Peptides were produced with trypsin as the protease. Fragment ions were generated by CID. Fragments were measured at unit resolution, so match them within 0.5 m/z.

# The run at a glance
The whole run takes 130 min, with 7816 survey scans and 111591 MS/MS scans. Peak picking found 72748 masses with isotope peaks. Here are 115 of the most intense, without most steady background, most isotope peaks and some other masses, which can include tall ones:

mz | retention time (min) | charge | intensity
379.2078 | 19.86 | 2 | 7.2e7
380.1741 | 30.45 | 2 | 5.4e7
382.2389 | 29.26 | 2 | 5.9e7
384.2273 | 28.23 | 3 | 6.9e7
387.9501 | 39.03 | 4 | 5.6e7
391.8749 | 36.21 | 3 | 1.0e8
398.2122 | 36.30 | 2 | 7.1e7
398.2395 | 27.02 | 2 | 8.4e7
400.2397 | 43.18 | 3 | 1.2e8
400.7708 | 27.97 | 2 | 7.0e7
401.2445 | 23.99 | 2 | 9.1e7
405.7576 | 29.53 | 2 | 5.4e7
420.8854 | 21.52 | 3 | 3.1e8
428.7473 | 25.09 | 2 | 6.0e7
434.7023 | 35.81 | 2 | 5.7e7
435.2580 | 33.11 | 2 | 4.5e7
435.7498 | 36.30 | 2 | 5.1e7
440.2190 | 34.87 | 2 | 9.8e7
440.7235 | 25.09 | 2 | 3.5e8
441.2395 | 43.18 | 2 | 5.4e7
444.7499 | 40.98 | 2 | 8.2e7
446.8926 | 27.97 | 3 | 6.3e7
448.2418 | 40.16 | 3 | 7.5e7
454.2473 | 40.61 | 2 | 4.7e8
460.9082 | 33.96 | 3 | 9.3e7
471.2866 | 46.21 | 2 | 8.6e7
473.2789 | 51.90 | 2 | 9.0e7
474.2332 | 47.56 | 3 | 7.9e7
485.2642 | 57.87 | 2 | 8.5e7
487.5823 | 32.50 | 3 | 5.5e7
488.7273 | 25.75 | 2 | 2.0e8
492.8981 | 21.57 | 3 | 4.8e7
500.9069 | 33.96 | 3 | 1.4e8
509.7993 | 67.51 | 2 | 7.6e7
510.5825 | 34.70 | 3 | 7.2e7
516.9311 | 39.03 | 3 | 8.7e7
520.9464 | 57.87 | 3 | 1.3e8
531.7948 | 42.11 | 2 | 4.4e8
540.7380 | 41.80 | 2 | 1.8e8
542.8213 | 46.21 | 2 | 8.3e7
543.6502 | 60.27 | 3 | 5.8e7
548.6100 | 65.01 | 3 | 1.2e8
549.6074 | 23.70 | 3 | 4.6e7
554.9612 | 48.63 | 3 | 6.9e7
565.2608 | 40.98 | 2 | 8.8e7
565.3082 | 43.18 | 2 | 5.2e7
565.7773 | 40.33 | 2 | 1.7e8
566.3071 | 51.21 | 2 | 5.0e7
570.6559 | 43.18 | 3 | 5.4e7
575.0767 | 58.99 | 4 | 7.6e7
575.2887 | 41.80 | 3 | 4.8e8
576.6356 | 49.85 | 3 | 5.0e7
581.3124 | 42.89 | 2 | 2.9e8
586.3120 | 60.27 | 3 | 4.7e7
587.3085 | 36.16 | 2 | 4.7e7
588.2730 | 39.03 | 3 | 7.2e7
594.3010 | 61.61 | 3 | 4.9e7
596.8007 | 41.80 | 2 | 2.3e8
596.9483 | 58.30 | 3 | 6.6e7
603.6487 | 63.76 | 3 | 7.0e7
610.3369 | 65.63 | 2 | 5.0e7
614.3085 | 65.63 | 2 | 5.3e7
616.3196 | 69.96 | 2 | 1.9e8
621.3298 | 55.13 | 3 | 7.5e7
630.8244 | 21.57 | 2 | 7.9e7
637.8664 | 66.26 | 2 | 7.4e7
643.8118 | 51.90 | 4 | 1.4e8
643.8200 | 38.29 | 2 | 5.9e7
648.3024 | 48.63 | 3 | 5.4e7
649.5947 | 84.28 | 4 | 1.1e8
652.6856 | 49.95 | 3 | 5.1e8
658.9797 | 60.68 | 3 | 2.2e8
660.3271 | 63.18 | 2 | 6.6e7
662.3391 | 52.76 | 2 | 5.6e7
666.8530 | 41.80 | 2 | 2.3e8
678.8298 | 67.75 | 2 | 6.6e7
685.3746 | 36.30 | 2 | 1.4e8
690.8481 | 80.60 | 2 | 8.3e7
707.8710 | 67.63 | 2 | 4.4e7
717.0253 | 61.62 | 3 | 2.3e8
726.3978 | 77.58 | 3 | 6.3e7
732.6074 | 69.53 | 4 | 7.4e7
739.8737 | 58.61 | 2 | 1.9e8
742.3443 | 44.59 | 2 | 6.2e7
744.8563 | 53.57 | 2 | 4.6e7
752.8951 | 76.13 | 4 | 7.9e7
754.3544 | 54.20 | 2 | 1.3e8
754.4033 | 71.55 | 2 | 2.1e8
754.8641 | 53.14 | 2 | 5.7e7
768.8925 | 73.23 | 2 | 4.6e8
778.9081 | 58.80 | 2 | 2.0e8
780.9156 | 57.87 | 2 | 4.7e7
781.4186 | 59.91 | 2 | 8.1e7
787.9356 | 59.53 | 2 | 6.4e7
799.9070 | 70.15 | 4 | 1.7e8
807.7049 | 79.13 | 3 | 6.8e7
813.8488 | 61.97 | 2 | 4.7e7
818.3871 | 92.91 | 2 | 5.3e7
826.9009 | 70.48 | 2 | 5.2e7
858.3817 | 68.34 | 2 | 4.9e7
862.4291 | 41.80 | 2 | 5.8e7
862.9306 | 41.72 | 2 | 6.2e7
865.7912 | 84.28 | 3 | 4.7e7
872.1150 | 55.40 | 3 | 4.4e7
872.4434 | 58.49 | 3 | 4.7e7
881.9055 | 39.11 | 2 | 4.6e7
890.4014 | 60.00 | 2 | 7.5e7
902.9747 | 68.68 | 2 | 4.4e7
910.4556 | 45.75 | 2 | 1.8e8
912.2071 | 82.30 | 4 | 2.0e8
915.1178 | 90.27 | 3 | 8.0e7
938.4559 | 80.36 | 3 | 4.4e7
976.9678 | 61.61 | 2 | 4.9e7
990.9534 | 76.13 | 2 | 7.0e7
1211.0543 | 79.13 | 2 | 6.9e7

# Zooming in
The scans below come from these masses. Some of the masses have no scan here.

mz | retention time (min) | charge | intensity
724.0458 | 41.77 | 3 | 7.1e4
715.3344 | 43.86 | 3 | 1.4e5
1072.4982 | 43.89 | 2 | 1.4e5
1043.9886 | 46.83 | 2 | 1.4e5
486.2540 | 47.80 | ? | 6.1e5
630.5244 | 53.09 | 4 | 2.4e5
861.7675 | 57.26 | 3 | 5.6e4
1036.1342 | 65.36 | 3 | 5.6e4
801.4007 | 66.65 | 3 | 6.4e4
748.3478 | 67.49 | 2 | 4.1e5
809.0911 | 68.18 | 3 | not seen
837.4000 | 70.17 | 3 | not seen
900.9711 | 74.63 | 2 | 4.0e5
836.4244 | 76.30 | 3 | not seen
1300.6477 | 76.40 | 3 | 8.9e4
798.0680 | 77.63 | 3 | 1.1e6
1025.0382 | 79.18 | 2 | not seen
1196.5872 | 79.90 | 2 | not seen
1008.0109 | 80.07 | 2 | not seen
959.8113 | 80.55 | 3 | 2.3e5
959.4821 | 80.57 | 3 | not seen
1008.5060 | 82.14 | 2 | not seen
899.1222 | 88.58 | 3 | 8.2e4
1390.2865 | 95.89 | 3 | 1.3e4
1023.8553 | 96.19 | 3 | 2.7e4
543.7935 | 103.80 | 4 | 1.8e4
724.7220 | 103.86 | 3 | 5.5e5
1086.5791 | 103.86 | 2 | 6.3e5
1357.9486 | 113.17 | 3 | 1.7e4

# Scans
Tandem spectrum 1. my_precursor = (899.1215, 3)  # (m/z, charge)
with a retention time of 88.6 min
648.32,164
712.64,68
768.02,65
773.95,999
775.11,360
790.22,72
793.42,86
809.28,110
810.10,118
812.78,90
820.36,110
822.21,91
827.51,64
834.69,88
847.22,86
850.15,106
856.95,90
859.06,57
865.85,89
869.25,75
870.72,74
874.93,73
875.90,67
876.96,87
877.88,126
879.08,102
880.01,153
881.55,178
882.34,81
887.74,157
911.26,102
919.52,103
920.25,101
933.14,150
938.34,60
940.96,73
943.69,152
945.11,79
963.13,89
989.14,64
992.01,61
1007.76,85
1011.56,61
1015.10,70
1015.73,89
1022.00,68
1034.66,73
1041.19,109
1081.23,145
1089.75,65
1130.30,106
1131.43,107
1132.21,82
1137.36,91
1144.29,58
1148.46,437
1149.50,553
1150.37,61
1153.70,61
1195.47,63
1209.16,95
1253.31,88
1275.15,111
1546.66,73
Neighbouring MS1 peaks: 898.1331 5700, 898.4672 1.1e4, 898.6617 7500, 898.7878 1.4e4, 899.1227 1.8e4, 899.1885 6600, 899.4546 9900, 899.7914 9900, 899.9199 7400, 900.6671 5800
Fragment ions: 648.32 is y5, 820.36 is y7 +TA, 919.52 is y8 +V, 1546.66 is y13, 773.95 is y13^2+, 943.69 is y16^2+ +EPI, 1007.76 is y17^2+ +Q, 809.28 is b6, 938.34 is b7 +E, 1148.46 is b9 +PI, 768.02 is b12^2+ +PC[Carbamidomethyl]E, 1131.43 is b9-17, 1015.10 is b17-18^2+
Best candidate: YLLQYQEPIPC[Carbamidomethyl]EQLVTALC[Carbamidomethyl]DIK selected as M+1 [0.65] or YLLQYQ[Deamidated]EPIPC[Carbamidomethyl]EQLVTALC[Carbamidomethyl]DIK [0.15] or YLLQ[Deamidated]YQEPIPC[Carbamidomethyl]EQLVTALC[Carbamidomethyl]DIK [0.05]

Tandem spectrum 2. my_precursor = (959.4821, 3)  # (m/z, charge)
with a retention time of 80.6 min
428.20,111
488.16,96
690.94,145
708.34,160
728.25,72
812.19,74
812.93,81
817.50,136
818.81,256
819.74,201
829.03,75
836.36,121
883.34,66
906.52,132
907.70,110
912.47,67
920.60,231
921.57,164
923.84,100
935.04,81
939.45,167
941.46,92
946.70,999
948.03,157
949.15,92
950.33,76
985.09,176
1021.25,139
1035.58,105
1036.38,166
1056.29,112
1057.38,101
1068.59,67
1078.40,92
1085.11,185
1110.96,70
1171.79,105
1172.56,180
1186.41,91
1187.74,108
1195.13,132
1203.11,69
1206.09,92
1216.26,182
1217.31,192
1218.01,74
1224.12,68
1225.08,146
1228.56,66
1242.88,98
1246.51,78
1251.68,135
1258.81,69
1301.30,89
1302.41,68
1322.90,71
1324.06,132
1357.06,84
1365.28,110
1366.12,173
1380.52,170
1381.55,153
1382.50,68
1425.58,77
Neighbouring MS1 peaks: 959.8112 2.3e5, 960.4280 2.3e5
Fragment ions: 488.16 is y4, 708.34 is y6 +GY, 836.36 is y7 +Q, 1078.40 is y9 +EI, 985.09 is y17^2+, 1035.58 is y18^2+ +T, 690.94 is y18^3+, 1172.56 is y20^2+ +SW, 1036.38 is b9, 1246.51 is b11 +PI, 1021.25 is b18^2+, 1085.11 is b19^2+ +Q, 1195.13 is b21^2+ +GY, 1251.68 is b22^2+ +I, 1301.30 is b23^2+ +V, 1366.12 is b24^2+ +E
Best candidate: SSVFLSWTKPIYDGGC[Carbamidomethyl]EIQGYIVEK [0.99]

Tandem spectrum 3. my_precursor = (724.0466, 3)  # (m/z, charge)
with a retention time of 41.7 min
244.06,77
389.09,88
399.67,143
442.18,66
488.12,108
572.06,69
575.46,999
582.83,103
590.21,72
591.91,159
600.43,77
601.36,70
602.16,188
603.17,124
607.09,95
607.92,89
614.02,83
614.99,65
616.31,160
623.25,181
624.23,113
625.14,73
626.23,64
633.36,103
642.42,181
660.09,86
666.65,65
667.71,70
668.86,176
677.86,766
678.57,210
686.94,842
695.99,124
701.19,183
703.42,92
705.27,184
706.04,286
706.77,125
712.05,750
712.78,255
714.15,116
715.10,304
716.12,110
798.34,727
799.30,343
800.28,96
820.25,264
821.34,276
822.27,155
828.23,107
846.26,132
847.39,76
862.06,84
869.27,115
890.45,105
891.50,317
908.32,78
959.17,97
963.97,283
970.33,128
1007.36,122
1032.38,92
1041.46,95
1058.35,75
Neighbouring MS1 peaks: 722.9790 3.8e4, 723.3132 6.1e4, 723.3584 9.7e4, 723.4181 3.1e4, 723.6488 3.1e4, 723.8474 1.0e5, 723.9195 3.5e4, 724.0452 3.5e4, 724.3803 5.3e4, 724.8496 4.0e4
Fragment ions: 244.06 is y2 +PK, 798.34 is y8, 970.33 is y10 +TA, 442.18 is b9^2+, 686.94 is b14^2+, 963.97 is b20^2+, 591.91 is b12-18^2+, 642.42 is b13-18^2+, 677.86 is b14-18^2+, 701.19 is y14^2+ or y7, 799.30 is y8 13C
Best candidate: KAAATETPIETSTAPSLEGAPK [0.90]

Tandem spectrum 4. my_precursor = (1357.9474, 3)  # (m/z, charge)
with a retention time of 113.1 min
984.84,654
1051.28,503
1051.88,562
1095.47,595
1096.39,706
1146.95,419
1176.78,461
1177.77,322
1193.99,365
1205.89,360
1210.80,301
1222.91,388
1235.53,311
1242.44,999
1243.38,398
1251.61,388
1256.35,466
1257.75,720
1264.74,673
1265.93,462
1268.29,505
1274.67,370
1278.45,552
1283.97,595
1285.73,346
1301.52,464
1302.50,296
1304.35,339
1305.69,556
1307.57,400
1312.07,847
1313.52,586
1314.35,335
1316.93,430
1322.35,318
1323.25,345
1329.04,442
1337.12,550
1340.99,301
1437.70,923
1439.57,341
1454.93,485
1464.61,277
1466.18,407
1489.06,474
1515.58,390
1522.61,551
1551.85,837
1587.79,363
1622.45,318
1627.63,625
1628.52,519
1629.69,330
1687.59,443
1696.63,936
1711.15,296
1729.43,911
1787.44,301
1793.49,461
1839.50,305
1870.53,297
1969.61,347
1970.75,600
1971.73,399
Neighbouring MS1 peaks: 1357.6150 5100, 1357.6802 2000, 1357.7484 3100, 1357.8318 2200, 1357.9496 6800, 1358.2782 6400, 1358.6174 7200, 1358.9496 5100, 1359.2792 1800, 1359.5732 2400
Fragment ions: 1095.47 is y9, 1242.44 is y10 +F, 1051.28 is y19^2+, 1222.91 is y22^2+ +NEV, 1466.18 is y26^2+, 1522.61 is y27^2+ +L, 1622.45 is y29^2+ +AE, 1687.59 is y30^2+ +E, 1627.63 is b15, 1870.53 is b17 +NE, 1489.06 is b28^2+, 1243.38 is y10 13C
Best candidate: SLGQNPTEAELQDMINEVDADGN[Deamidated]GTIDFPEFLTMMAR selected as M+1 [0.50] or SLGQN[Deamidated]PTEAELQDMINEVDADGN[Deamidated]GTIDFPEFLTMMAR [0.05]

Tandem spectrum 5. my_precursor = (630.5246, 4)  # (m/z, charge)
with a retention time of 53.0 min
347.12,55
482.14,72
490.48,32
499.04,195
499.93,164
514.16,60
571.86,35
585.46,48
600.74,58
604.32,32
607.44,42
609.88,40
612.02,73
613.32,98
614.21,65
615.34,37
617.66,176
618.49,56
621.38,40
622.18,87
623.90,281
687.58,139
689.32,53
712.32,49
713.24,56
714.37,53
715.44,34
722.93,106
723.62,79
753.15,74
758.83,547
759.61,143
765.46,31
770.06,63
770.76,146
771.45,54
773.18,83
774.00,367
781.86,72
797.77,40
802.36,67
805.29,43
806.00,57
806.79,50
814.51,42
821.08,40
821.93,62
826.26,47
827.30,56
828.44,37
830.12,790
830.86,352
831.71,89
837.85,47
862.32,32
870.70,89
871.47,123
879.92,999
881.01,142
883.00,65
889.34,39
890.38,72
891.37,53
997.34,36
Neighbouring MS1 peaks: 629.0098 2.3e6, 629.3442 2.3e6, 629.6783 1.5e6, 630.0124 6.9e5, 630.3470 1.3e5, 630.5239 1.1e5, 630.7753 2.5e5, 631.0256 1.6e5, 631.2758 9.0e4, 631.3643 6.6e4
Fragment ions: 689.32 is y10^2+, 883.00 is y14^2+, 758.83 is y18^3+, 514.16 is b4
Best candidate: NMMHIQSDNAYKEDYNTWMK [0.90]

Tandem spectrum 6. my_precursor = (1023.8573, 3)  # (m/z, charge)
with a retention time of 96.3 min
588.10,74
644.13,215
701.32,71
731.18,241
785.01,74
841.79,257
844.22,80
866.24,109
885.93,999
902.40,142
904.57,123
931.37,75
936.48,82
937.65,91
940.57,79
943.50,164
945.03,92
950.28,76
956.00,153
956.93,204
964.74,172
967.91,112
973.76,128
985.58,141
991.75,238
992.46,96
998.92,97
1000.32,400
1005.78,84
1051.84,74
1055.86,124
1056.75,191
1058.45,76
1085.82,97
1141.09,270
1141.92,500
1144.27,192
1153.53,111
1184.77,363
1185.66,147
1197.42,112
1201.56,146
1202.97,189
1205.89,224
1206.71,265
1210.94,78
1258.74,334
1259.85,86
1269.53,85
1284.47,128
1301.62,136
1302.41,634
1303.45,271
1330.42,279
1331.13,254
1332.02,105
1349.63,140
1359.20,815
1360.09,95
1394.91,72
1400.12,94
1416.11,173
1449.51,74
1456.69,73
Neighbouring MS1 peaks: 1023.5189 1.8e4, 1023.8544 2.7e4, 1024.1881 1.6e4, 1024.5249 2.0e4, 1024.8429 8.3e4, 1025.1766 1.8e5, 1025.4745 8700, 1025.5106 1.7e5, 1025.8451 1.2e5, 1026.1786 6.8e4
Fragment ions: none
Best candidate: none found

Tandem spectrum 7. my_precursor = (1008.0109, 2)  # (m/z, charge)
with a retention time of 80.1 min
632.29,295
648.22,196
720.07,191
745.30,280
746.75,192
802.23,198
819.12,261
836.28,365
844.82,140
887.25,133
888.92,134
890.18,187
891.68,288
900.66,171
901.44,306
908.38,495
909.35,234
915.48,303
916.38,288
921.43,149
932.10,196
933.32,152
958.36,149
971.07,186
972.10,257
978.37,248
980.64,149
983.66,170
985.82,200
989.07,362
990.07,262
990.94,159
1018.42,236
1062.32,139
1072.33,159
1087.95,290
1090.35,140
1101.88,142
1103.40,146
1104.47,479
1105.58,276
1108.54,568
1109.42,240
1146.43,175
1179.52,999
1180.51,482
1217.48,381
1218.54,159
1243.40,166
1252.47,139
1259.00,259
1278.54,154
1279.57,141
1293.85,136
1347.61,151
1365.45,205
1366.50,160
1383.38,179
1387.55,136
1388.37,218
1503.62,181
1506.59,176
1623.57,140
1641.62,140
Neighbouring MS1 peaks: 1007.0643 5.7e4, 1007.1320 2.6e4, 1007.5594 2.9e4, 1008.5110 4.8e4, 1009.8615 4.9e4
Fragment ions: 632.29 is y6, 745.30 is y7 +L, 908.38 is y8 +Y, 1108.54 is y10 +SL, 1179.52 is y11 +A, 1278.54 is y12 +V, 1506.59 is y14 +NN, 836.28 is b7, 1090.35 is b10-17, 1252.47 is b11-18, 909.35 is y8 13C, 1109.42 is y10 13C, 1180.51 is y11 13C, 1279.57 is y12 13C
Best candidate: MTFENNVASLYLSGIEVK [0.90]

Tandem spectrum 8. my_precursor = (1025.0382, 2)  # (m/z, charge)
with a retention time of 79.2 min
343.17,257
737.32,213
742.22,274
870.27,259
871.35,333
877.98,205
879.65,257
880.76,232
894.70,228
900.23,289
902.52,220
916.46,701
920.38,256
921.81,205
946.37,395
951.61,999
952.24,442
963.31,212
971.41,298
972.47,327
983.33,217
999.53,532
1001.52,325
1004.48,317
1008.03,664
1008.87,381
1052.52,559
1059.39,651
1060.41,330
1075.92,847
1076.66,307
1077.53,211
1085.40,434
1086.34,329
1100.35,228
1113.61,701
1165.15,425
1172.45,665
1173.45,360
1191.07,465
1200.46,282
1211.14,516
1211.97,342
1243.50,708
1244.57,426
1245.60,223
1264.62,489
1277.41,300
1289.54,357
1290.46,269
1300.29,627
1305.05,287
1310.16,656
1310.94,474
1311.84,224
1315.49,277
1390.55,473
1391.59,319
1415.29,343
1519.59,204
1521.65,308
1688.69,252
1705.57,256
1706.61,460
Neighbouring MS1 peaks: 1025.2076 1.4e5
Fragment ions: 343.17 is y3 +PVK, 971.41 is y9, 1085.40 is y10 +N, 1289.54 is y12 +GF, 1390.55 is y13 +T, 894.70 is y17^2+, 963.31 is b9, 1519.59 is b14, 742.22 is b7-17, 1688.69 is b16-17, 1086.34 is y10 13C, 1290.46 is y12 13C, 1391.59 is y13 13C
Best candidate: FLLGNLTGFNPETDSVPVK selected as M+1 [0.70]

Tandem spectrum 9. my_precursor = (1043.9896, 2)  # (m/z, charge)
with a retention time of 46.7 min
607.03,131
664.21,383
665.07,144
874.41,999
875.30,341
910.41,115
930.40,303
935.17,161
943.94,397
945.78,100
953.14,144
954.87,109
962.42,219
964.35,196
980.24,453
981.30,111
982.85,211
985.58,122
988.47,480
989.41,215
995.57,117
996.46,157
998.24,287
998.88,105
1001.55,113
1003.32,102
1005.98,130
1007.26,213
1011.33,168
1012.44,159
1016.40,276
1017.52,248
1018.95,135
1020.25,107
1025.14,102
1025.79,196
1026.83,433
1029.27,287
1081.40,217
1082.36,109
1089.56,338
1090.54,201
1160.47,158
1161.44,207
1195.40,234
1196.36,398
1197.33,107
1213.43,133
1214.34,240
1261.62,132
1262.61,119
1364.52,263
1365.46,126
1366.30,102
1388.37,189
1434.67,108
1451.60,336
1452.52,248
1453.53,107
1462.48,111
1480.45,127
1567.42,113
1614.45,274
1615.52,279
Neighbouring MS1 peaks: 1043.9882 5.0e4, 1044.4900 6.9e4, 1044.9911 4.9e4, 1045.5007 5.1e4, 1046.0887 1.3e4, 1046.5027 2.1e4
Fragment ions: 664.21 is y8, 874.41 is y10 +PI, 988.47 is y11 +N, 1089.56 is y12 +T, 1160.47 is y13 +A, 1261.62 is y14 +T, 1364.52 is y15 +C, 1451.60 is y16 +S, 943.94 is y20^2+, 998.24 is b10, 1213.43 is b12 +TN, 1480.45 is b15 +PIG, 980.24 is b10-18, 1081.40 is b11-18, 1195.40 is b12-18, 1196.36 is b12-17, 1462.48 is b15-18, 665.07 is y8 13C, 875.30 is y10 13C, 989.41 is y11 13C, 1090.54 is y12 13C, 1197.33 is b12-17 13C, 1262.61 is y14 13C, 1365.46 is y15 13C, 1452.52 is y16 13C
Best candidate: SLSGQYSCTATNPIGSASSGAK [0.99]

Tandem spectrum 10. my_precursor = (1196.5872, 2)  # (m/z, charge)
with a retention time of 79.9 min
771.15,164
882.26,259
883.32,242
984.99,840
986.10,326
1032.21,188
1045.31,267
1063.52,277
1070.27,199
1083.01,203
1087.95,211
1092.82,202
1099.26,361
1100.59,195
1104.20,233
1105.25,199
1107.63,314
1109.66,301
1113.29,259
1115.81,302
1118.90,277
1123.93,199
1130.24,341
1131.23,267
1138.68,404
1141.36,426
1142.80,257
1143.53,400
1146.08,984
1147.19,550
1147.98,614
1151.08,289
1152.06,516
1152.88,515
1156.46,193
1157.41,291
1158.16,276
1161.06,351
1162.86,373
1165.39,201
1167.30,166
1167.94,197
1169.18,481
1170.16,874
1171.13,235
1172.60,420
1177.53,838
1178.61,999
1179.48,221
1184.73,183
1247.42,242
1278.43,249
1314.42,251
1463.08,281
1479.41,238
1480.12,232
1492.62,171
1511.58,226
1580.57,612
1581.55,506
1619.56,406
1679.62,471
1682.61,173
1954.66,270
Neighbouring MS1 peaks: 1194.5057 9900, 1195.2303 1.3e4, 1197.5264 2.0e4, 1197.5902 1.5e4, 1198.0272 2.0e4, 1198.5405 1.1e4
Fragment ions: 882.26 is y8, 1580.57 is y14, 1679.62 is y15 +V, 1083.01 is y20^2+, 1113.29 is b11, 1954.66 is b18, 1492.62 is b14-18, 1581.55 is y14 13C
Best candidate: NIDGEALVGN[Deamidated]ESFYPVFTPPPK [0.60]

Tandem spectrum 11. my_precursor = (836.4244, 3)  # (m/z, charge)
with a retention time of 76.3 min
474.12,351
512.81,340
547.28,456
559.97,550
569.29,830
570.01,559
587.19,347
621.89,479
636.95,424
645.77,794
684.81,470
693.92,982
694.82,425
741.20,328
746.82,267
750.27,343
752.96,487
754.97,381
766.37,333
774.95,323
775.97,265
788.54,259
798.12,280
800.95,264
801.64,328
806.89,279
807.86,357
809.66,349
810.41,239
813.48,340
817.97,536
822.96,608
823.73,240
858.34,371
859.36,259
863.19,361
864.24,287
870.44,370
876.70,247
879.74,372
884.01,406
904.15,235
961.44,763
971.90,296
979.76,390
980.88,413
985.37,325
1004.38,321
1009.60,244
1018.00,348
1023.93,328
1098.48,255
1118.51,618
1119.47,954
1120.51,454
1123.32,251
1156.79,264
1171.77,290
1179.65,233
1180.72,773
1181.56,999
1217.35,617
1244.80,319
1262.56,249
Fragment ions: 474.12 is y4, 587.19 is y5 +L, 750.27 is y6 +Y, 645.77 is y11^2+, 774.95 is y13^2+ +EE, 884.01 is y15^2+ +SM, 1004.38 is y17^2+ +IQ, 822.96 is b15^2+, 879.74 is b16^2+ +L, 961.44 is b17^2+ +Y, 1018.00 is b18^2+ +L, 1181.56 is b21^2+ +QQA, 569.29 is y5-18, 810.41 is b8-18
Best candidate: LVESAIQSMEEPQMALYLQQAK [0.90]

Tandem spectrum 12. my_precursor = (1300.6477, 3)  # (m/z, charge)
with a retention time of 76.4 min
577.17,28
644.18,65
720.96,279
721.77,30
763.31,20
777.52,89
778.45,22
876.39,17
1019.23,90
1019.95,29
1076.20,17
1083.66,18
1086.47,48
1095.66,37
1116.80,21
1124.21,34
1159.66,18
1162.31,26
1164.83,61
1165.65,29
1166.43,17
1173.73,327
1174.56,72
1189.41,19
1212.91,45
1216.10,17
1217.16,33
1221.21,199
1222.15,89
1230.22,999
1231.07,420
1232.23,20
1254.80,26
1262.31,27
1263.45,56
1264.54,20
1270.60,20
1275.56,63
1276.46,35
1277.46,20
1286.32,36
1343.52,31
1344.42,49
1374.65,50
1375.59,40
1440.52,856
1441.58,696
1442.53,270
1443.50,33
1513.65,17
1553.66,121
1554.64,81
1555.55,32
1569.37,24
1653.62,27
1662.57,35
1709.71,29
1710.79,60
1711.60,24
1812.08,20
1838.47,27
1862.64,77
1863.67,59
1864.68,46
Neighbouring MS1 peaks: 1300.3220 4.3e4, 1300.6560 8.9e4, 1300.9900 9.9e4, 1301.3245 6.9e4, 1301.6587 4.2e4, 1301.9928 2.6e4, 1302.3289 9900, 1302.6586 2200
Fragment ions: 876.39 is y8, 1189.41 is y11 +PTD, 1343.52 is y13 +GP, 1440.52 is y14 +P, 720.96 is y14^2+, 1553.66 is y15 +I, 777.52 is y15^2+, 1709.71 is y17 +GV, 1019.23 is y20^2+ +PTE, 1162.31 is b11, 1275.56 is b12 +I, 1374.65 is b13 +V, 1095.66 is b20^2+, 1124.21 is b21^2+ +G, 1173.73 is b22^2+ +V, 1230.22 is b23^2+ +I, 1086.47 is b20-18^2+, 1221.21 is b23-18^2+, 1276.46 is b12 13C, 1375.59 is b13 13C, 1441.58 is y14 13C, 1554.64 is y15 13C
Best candidate: SHPSAPWTGQIIVTEEEPTEGVIPGPPTDLSVTEATR selected as M+1 [0.85]

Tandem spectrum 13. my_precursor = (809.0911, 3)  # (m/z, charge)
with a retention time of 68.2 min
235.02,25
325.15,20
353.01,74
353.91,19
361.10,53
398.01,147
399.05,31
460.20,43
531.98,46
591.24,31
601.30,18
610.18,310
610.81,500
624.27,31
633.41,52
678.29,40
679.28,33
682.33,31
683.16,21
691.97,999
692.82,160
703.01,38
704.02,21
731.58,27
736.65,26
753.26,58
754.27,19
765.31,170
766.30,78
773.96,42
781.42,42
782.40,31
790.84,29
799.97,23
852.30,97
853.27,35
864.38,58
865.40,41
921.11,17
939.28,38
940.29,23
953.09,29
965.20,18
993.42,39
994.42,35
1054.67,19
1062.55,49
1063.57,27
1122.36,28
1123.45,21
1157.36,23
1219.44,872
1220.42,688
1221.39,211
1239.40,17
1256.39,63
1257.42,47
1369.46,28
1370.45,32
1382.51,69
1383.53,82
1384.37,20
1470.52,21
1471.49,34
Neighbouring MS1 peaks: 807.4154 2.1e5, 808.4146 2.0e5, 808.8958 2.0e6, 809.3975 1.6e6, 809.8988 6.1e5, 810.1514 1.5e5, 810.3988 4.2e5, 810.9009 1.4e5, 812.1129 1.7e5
Fragment ions: none
Best candidate: no confident match

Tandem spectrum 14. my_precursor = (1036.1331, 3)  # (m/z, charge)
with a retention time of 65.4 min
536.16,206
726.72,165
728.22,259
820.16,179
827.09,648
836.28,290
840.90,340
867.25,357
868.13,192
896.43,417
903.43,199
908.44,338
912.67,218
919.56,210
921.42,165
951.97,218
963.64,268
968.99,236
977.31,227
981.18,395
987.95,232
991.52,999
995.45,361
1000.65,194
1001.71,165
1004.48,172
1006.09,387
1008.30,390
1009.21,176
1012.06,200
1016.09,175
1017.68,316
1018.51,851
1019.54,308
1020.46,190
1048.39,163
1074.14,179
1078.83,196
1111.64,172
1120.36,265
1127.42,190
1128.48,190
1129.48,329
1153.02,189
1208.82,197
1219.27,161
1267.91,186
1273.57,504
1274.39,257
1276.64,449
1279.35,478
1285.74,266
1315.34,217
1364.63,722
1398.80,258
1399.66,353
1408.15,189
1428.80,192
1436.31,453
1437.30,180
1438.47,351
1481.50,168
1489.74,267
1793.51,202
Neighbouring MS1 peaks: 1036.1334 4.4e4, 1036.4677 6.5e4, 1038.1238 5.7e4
Fragment ions: 536.16 is y4, 867.25 is y7 +TET, 995.45 is y8 +Q, 1273.57 is y10 +FM, 1436.31 is y11 +Y, 1279.35 is y20^2+, 1120.36 is b17^2+, 1285.74 is b20^2+ +TET, 977.31 is y8-18, 951.97 is y15-18^2+, 1276.64 is b20-18^2+, 896.43 is y21^3+ or y14^2+, 1398.80 is b22^2+ or y22-18^2+, 868.13 is y7 13C, 1274.39 is y10 13C, 1437.30 is y11 13C
Best candidate: KYQEDFENMKDQIYFMQTETPEYK selected as M+1 [0.45] or KYQEDFENMKDQ[Deamidated]IYFMQTETPEYK [0.10] or KYQEDFEN[Deamidated]MKDQIYFMQTETPEYK [0.10] or KYQ[Deamidated]EDFENMKDQIYFMQTETPEYK [0.05]

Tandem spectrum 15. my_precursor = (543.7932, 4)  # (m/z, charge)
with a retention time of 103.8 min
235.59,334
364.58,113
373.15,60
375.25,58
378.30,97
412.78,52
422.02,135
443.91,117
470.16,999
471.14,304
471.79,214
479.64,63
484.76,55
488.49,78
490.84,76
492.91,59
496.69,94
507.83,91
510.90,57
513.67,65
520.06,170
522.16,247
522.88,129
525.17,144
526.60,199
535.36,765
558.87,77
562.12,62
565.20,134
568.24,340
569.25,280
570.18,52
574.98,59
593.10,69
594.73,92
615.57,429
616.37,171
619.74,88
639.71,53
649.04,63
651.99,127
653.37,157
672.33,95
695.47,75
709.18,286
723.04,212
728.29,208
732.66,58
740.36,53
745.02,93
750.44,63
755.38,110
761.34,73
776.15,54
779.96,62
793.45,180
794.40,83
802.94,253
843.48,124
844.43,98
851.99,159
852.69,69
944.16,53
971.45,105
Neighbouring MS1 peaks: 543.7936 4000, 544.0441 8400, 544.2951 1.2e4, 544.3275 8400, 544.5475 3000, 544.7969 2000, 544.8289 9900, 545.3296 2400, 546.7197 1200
Fragment ions: 470.16 is y4, 235.59 is y4^2+, 569.25 is y5 +V, 755.38 is y6 +W, 378.30 is y6^2+, 507.83 is y8^2+ +QM, 565.20 is y9^2+ +D, 615.57 is y10^2+ +T, 723.04 is y12^2+ +DV, 728.29 is b6, 522.16 is b9^2+ +DVT, 709.18 is b12^2+ +DQM, 851.99 is b14^2+ +WV, 793.45 is b13-18^2+, 471.14 is y4 13C, 570.18 is y5 13C
Best candidate: TLWTILDVTDQMWVPVVR [0.99]

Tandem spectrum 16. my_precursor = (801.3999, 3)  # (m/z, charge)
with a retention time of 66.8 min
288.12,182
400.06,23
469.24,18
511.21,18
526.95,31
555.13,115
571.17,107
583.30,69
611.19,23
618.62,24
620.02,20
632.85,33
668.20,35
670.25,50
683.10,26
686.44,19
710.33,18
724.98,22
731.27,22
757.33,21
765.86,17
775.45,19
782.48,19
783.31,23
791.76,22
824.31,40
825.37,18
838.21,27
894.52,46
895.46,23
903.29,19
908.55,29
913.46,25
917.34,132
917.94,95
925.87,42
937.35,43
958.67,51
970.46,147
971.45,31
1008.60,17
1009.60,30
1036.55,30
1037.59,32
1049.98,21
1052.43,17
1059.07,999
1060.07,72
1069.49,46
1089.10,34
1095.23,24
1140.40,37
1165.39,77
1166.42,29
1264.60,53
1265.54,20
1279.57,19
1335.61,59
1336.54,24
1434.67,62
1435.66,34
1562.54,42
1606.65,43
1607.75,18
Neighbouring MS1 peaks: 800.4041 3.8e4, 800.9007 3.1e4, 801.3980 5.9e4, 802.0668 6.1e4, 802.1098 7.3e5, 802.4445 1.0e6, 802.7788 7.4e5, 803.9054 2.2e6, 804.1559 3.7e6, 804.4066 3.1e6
Fragment ions: 724.98 is y16^2+, 571.17 is b7, 668.20 is b8 +P, 1606.65 is b19, 838.21 is b10-18, 1607.75 is b19 13C
Best candidate: GEAGAQGPMGPSGPAGARGIAGPQGPR selected as M+1 [0.20] or VIDNPREALSAAM[Oxidation]EEAQAWRK selected as M+1 [0.15]

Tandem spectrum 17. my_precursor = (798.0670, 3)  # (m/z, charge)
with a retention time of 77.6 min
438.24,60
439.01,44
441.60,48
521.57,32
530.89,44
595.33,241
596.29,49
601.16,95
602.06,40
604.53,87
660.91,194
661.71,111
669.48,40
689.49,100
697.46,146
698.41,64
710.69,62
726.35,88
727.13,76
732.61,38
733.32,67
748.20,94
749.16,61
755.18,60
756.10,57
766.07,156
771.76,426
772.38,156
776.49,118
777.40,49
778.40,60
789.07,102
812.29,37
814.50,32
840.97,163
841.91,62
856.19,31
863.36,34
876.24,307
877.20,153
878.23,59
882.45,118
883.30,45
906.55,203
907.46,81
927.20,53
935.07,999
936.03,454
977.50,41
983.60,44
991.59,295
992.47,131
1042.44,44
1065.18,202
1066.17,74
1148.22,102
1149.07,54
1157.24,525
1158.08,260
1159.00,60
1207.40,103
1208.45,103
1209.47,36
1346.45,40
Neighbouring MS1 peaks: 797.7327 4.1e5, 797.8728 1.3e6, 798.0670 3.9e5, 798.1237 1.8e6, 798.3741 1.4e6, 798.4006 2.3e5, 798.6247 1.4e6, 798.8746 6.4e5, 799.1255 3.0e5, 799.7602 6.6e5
Fragment ions: none
Best candidate: not identified

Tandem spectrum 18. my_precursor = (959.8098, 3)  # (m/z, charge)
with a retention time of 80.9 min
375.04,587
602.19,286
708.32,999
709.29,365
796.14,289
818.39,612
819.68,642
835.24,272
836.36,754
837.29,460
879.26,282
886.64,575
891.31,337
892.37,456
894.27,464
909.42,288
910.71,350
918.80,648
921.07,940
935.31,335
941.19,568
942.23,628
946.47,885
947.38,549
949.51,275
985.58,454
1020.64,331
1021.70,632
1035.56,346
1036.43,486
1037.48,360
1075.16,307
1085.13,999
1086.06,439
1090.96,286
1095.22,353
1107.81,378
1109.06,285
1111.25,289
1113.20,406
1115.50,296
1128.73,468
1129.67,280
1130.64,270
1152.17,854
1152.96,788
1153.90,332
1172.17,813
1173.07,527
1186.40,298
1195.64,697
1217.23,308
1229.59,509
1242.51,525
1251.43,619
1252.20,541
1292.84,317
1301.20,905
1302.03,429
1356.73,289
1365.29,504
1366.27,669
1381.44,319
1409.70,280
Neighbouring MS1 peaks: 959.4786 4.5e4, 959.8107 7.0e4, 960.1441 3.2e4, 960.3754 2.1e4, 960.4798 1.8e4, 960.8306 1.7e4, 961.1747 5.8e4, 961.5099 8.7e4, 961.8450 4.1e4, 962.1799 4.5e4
Fragment ions: 375.04 is y3 +VEK, 708.32 is y6 +GYI, 836.36 is y7 +Q, 949.51 is y8 +I, 921.07 is y16^2+, 1035.56 is y18^2+ +TK, 1128.73 is y19^2+ +W, 1172.17 is y20^2+ +S, 1036.43 is b9, 1409.70 is b12 +PIY, 1085.13 is b19^2+, 1251.43 is b22^2+ +GYI, 1301.20 is b23^2+ +V, 1115.50 is b10-18, 1356.73 is b24-18^2+, 819.68 is y21^3+ or b15^2+, 1186.40 is b21-18^2+ or b21-17^2+, 709.29 is y6 13C, 837.29 is y7 13C, 1037.48 is b9 13C
Best candidate: SSVFLSWTKPIYDGGC[Carbamidomethyl]EIQGYIVEK selected as M+1 [0.90]

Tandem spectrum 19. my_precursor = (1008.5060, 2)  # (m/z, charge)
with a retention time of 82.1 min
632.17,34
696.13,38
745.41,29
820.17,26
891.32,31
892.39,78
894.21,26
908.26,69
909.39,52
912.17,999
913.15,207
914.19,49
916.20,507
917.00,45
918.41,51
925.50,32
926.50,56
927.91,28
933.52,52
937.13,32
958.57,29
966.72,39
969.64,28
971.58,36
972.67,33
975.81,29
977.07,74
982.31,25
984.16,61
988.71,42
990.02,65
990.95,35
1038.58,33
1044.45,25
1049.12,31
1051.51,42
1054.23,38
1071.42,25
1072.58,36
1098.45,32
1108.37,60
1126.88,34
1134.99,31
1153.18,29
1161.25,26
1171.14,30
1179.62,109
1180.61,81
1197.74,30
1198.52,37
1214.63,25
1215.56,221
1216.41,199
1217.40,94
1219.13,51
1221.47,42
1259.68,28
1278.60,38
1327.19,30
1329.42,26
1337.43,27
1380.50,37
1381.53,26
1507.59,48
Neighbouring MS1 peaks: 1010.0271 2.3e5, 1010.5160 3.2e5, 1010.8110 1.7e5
Fragment ions: 632.17 is y6, 1179.62 is y11, 1278.60 is y12 +V, 1507.59 is y14 +N[Deamidated]N, 820.17 is b7-17, 1180.61 is y11 13C
Best candidate: MTFEN[Deamidated]NVASLYLSGIEVK [0.30] or MTFENN[Deamidated]VASLYLSGIEVK [0.20]

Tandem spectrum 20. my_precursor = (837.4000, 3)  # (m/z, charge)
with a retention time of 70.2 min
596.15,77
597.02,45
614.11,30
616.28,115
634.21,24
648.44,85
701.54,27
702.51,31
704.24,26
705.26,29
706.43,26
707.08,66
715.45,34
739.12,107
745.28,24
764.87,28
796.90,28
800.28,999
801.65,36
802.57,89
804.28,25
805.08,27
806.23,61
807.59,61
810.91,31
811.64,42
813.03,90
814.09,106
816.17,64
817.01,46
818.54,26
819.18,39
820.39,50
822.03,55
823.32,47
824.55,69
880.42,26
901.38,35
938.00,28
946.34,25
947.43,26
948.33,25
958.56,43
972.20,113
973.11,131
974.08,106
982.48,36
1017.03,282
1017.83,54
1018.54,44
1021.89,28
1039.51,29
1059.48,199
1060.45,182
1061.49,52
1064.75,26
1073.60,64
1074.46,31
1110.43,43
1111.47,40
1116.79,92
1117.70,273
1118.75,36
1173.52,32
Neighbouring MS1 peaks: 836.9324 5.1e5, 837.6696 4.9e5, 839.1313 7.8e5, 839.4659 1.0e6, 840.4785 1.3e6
Fragment ions: 1017.03 is y19^2+, 1116.79 is y21^2+ +SI
Best candidate: FESISADQMTLSWLPPKDDGGSK selected as M+1 [0.45]

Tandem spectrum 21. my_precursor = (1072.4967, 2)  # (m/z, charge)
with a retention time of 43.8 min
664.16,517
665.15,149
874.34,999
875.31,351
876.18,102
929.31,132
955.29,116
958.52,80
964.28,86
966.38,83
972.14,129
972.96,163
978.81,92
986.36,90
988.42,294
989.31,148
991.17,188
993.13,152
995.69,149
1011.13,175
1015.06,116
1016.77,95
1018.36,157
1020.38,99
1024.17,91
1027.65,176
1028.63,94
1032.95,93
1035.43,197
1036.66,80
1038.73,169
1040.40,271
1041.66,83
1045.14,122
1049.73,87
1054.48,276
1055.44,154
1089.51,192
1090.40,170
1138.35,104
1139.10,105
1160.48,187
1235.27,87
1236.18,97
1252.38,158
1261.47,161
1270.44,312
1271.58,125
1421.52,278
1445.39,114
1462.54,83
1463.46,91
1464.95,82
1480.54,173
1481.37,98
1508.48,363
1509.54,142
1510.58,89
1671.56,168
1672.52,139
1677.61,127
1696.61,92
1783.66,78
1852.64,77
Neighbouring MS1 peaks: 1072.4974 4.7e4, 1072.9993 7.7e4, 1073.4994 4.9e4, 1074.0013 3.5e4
Relative to scan 9, this peptide measures about 57.01 Da heavier. Shared peaks include scan 9's y8, y10, y11, y12, y13 and y14. Shifted by that mass: scan 9's b12 to 1270.44, y15 to 1421.52, y16 to 1508.48.
Fragment ions: 664.16 is y8, 874.34 is y10 +PI, 988.42 is y11 +N, 1089.51 is y12 +T, 1160.48 is y13 +A, 1261.47 is y14 +T, 1421.52 is y15 +C[Carbamidomethyl], 1508.48 is y16 +S, 1671.56 is y17 +Y, 1270.44 is b12, 1480.54 is b14 +PI, 966.38 is b9-18, 1138.35 is b11-18, 1252.38 is b12-18, 1462.54 is b14-18, 1463.46 is b14-17, 1677.61 is b17-18, 1852.64 is b19-17, 665.15 is y8 13C, 875.31 is y10 13C, 989.31 is y11 13C, 1271.58 is b12 13C, 1481.37 is b14 13C, 1509.54 is y16 13C, 1672.52 is y17 13C
Best candidate: SLSGQYSC[Carbamidomethyl]TATNPIGSASSGAK [0.99]

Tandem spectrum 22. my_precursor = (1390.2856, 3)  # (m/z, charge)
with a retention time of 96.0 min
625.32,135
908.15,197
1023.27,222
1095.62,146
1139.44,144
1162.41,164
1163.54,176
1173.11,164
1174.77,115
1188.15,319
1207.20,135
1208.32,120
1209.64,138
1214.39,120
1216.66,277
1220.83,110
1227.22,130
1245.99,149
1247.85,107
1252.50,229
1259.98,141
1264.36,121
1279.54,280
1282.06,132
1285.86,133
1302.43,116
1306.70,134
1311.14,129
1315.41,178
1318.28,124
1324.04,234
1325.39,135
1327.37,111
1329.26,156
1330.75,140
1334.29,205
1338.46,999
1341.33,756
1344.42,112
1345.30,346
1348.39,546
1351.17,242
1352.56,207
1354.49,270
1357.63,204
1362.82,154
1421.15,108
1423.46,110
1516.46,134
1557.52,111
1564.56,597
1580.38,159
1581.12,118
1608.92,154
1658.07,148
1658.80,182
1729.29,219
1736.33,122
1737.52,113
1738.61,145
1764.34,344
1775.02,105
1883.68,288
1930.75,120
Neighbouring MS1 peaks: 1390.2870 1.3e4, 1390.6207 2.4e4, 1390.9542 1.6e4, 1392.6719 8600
Fragment ions: 625.32 is y5, 1139.44 is y10, 1327.37 is y12 +TS, 1216.66 is y22^2+, 1564.56 is y28^2+, 1883.68 is b15, 1162.41 is b19^2+, 1421.15 is b24^2+, 1658.07 is b29^2+, 1023.27 is b8-18, 1352.56 is a11
Best candidate: DKC[Carbamidomethyl]PC[Carbamidomethyl]C[Carbamidomethyl]YGPLEC[Carbamidomethyl]PVFPTELAFALDTSEGVTQDTFSR selected as M+1 [0.70]

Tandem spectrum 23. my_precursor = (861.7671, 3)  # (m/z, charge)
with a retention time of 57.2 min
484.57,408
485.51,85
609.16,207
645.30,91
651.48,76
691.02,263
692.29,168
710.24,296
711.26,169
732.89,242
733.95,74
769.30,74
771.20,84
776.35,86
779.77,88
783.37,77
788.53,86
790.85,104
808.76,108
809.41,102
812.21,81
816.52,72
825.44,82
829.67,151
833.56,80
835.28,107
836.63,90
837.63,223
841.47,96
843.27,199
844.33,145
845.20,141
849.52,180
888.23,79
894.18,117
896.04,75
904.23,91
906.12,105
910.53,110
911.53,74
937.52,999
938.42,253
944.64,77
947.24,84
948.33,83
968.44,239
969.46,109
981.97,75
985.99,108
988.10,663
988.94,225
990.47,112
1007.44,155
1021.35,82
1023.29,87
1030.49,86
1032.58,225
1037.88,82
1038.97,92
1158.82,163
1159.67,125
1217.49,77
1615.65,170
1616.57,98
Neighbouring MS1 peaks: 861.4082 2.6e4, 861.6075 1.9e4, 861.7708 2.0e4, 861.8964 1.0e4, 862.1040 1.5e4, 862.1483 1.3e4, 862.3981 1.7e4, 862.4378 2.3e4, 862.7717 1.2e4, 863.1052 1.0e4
Fragment ions: 968.44 is y9, 484.57 is y9^2+, 732.89 is y14^2+, 776.35 is y15^2+ +S, 937.52 is y18^2+ +PPQ, 988.10 is y19^2+ +T, 1037.88 is y20^2+ +V, 609.16 is b6, 710.24 is b7 +T, 904.23 is b9 +PP, 1032.58 is b10 +Q, 1615.65 is b16, 808.76 is b16^2+, 711.26 is b7 13C, 969.46 is y9 13C, 1616.57 is b16 13C
Best candidate: DSPPLVTPPQSPPSSQPPAMTQAPR [0.90]

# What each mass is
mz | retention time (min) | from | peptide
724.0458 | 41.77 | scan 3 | KAAATETPIETSTAPSLEGAPK
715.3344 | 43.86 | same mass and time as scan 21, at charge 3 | SLSGQYSC[Carbamidomethyl]TATNPIGSASSGAK
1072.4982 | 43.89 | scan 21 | SLSGQYSC[Carbamidomethyl]TATNPIGSASSGAK
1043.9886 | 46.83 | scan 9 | SLSGQYSCTATNPIGSASSGAK
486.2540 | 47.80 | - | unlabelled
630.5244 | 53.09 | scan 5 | NMMHIQSDNAYKEDYNTWMK
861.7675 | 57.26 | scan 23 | DSPPLVTPPQSPPSSQPPAMTQAPR
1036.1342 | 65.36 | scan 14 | KYQEDFENMKDQIYFMQTETPEYK selected as M+1 (only a guess)
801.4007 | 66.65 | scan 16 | GEAGAQGPMGPSGPAGARGIAGPQGPR selected as M+1 (only a guess)
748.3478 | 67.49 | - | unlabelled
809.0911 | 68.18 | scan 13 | unlabelled
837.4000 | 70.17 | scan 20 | FESISADQMTLSWLPPKDDGGSK selected as M+1 (only a guess)
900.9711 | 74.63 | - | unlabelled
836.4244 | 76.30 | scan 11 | LVESAIQSMEEPQMALYLQQAK
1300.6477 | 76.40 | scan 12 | SHPSAPWTGQIIVTEEEPTEGVIPGPPTDLSVTEATR selected as M+1
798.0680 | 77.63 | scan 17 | unlabelled
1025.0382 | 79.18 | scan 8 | FLLGNLTGFNPETDSVPVK selected as M+1 (uncertain)
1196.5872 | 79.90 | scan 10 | NIDGEALVGN[Deamidated]ESFYPVFTPPPK (uncertain)
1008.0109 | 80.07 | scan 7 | MTFENNVASLYLSGIEVK
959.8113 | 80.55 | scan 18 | SSVFLSWTKPIYDGGC[Carbamidomethyl]EIQGYIVEK selected as M+1
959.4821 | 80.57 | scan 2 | SSVFLSWTKPIYDGGC[Carbamidomethyl]EIQGYIVEK
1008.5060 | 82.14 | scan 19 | MTFEN[Deamidated]NVASLYLSGIEVK (only a guess)
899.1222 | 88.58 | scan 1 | YLLQYQEPIPC[Carbamidomethyl]EQLVTALC[Carbamidomethyl]DIK selected as M+1 (modification uncertain)
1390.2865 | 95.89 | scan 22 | DKC[Carbamidomethyl]PC[Carbamidomethyl]C[Carbamidomethyl]YGPLEC[Carbamidomethyl]PVFPTELAFALDTSEGVTQDTFSR selected as M+1 (uncertain)
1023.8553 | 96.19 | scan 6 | unlabelled
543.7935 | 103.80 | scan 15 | TLWTILDVTDQMWVPVVR
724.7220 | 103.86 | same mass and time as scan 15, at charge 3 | TLWTILDVTDQMWVPVVR
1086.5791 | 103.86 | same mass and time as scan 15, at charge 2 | TLWTILDVTDQMWVPVVR
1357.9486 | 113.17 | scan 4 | SLGQNPTEAELQDMINEVDADGN[Deamidated]GTIDFPEFLTMMAR selected as M+1 (uncertain)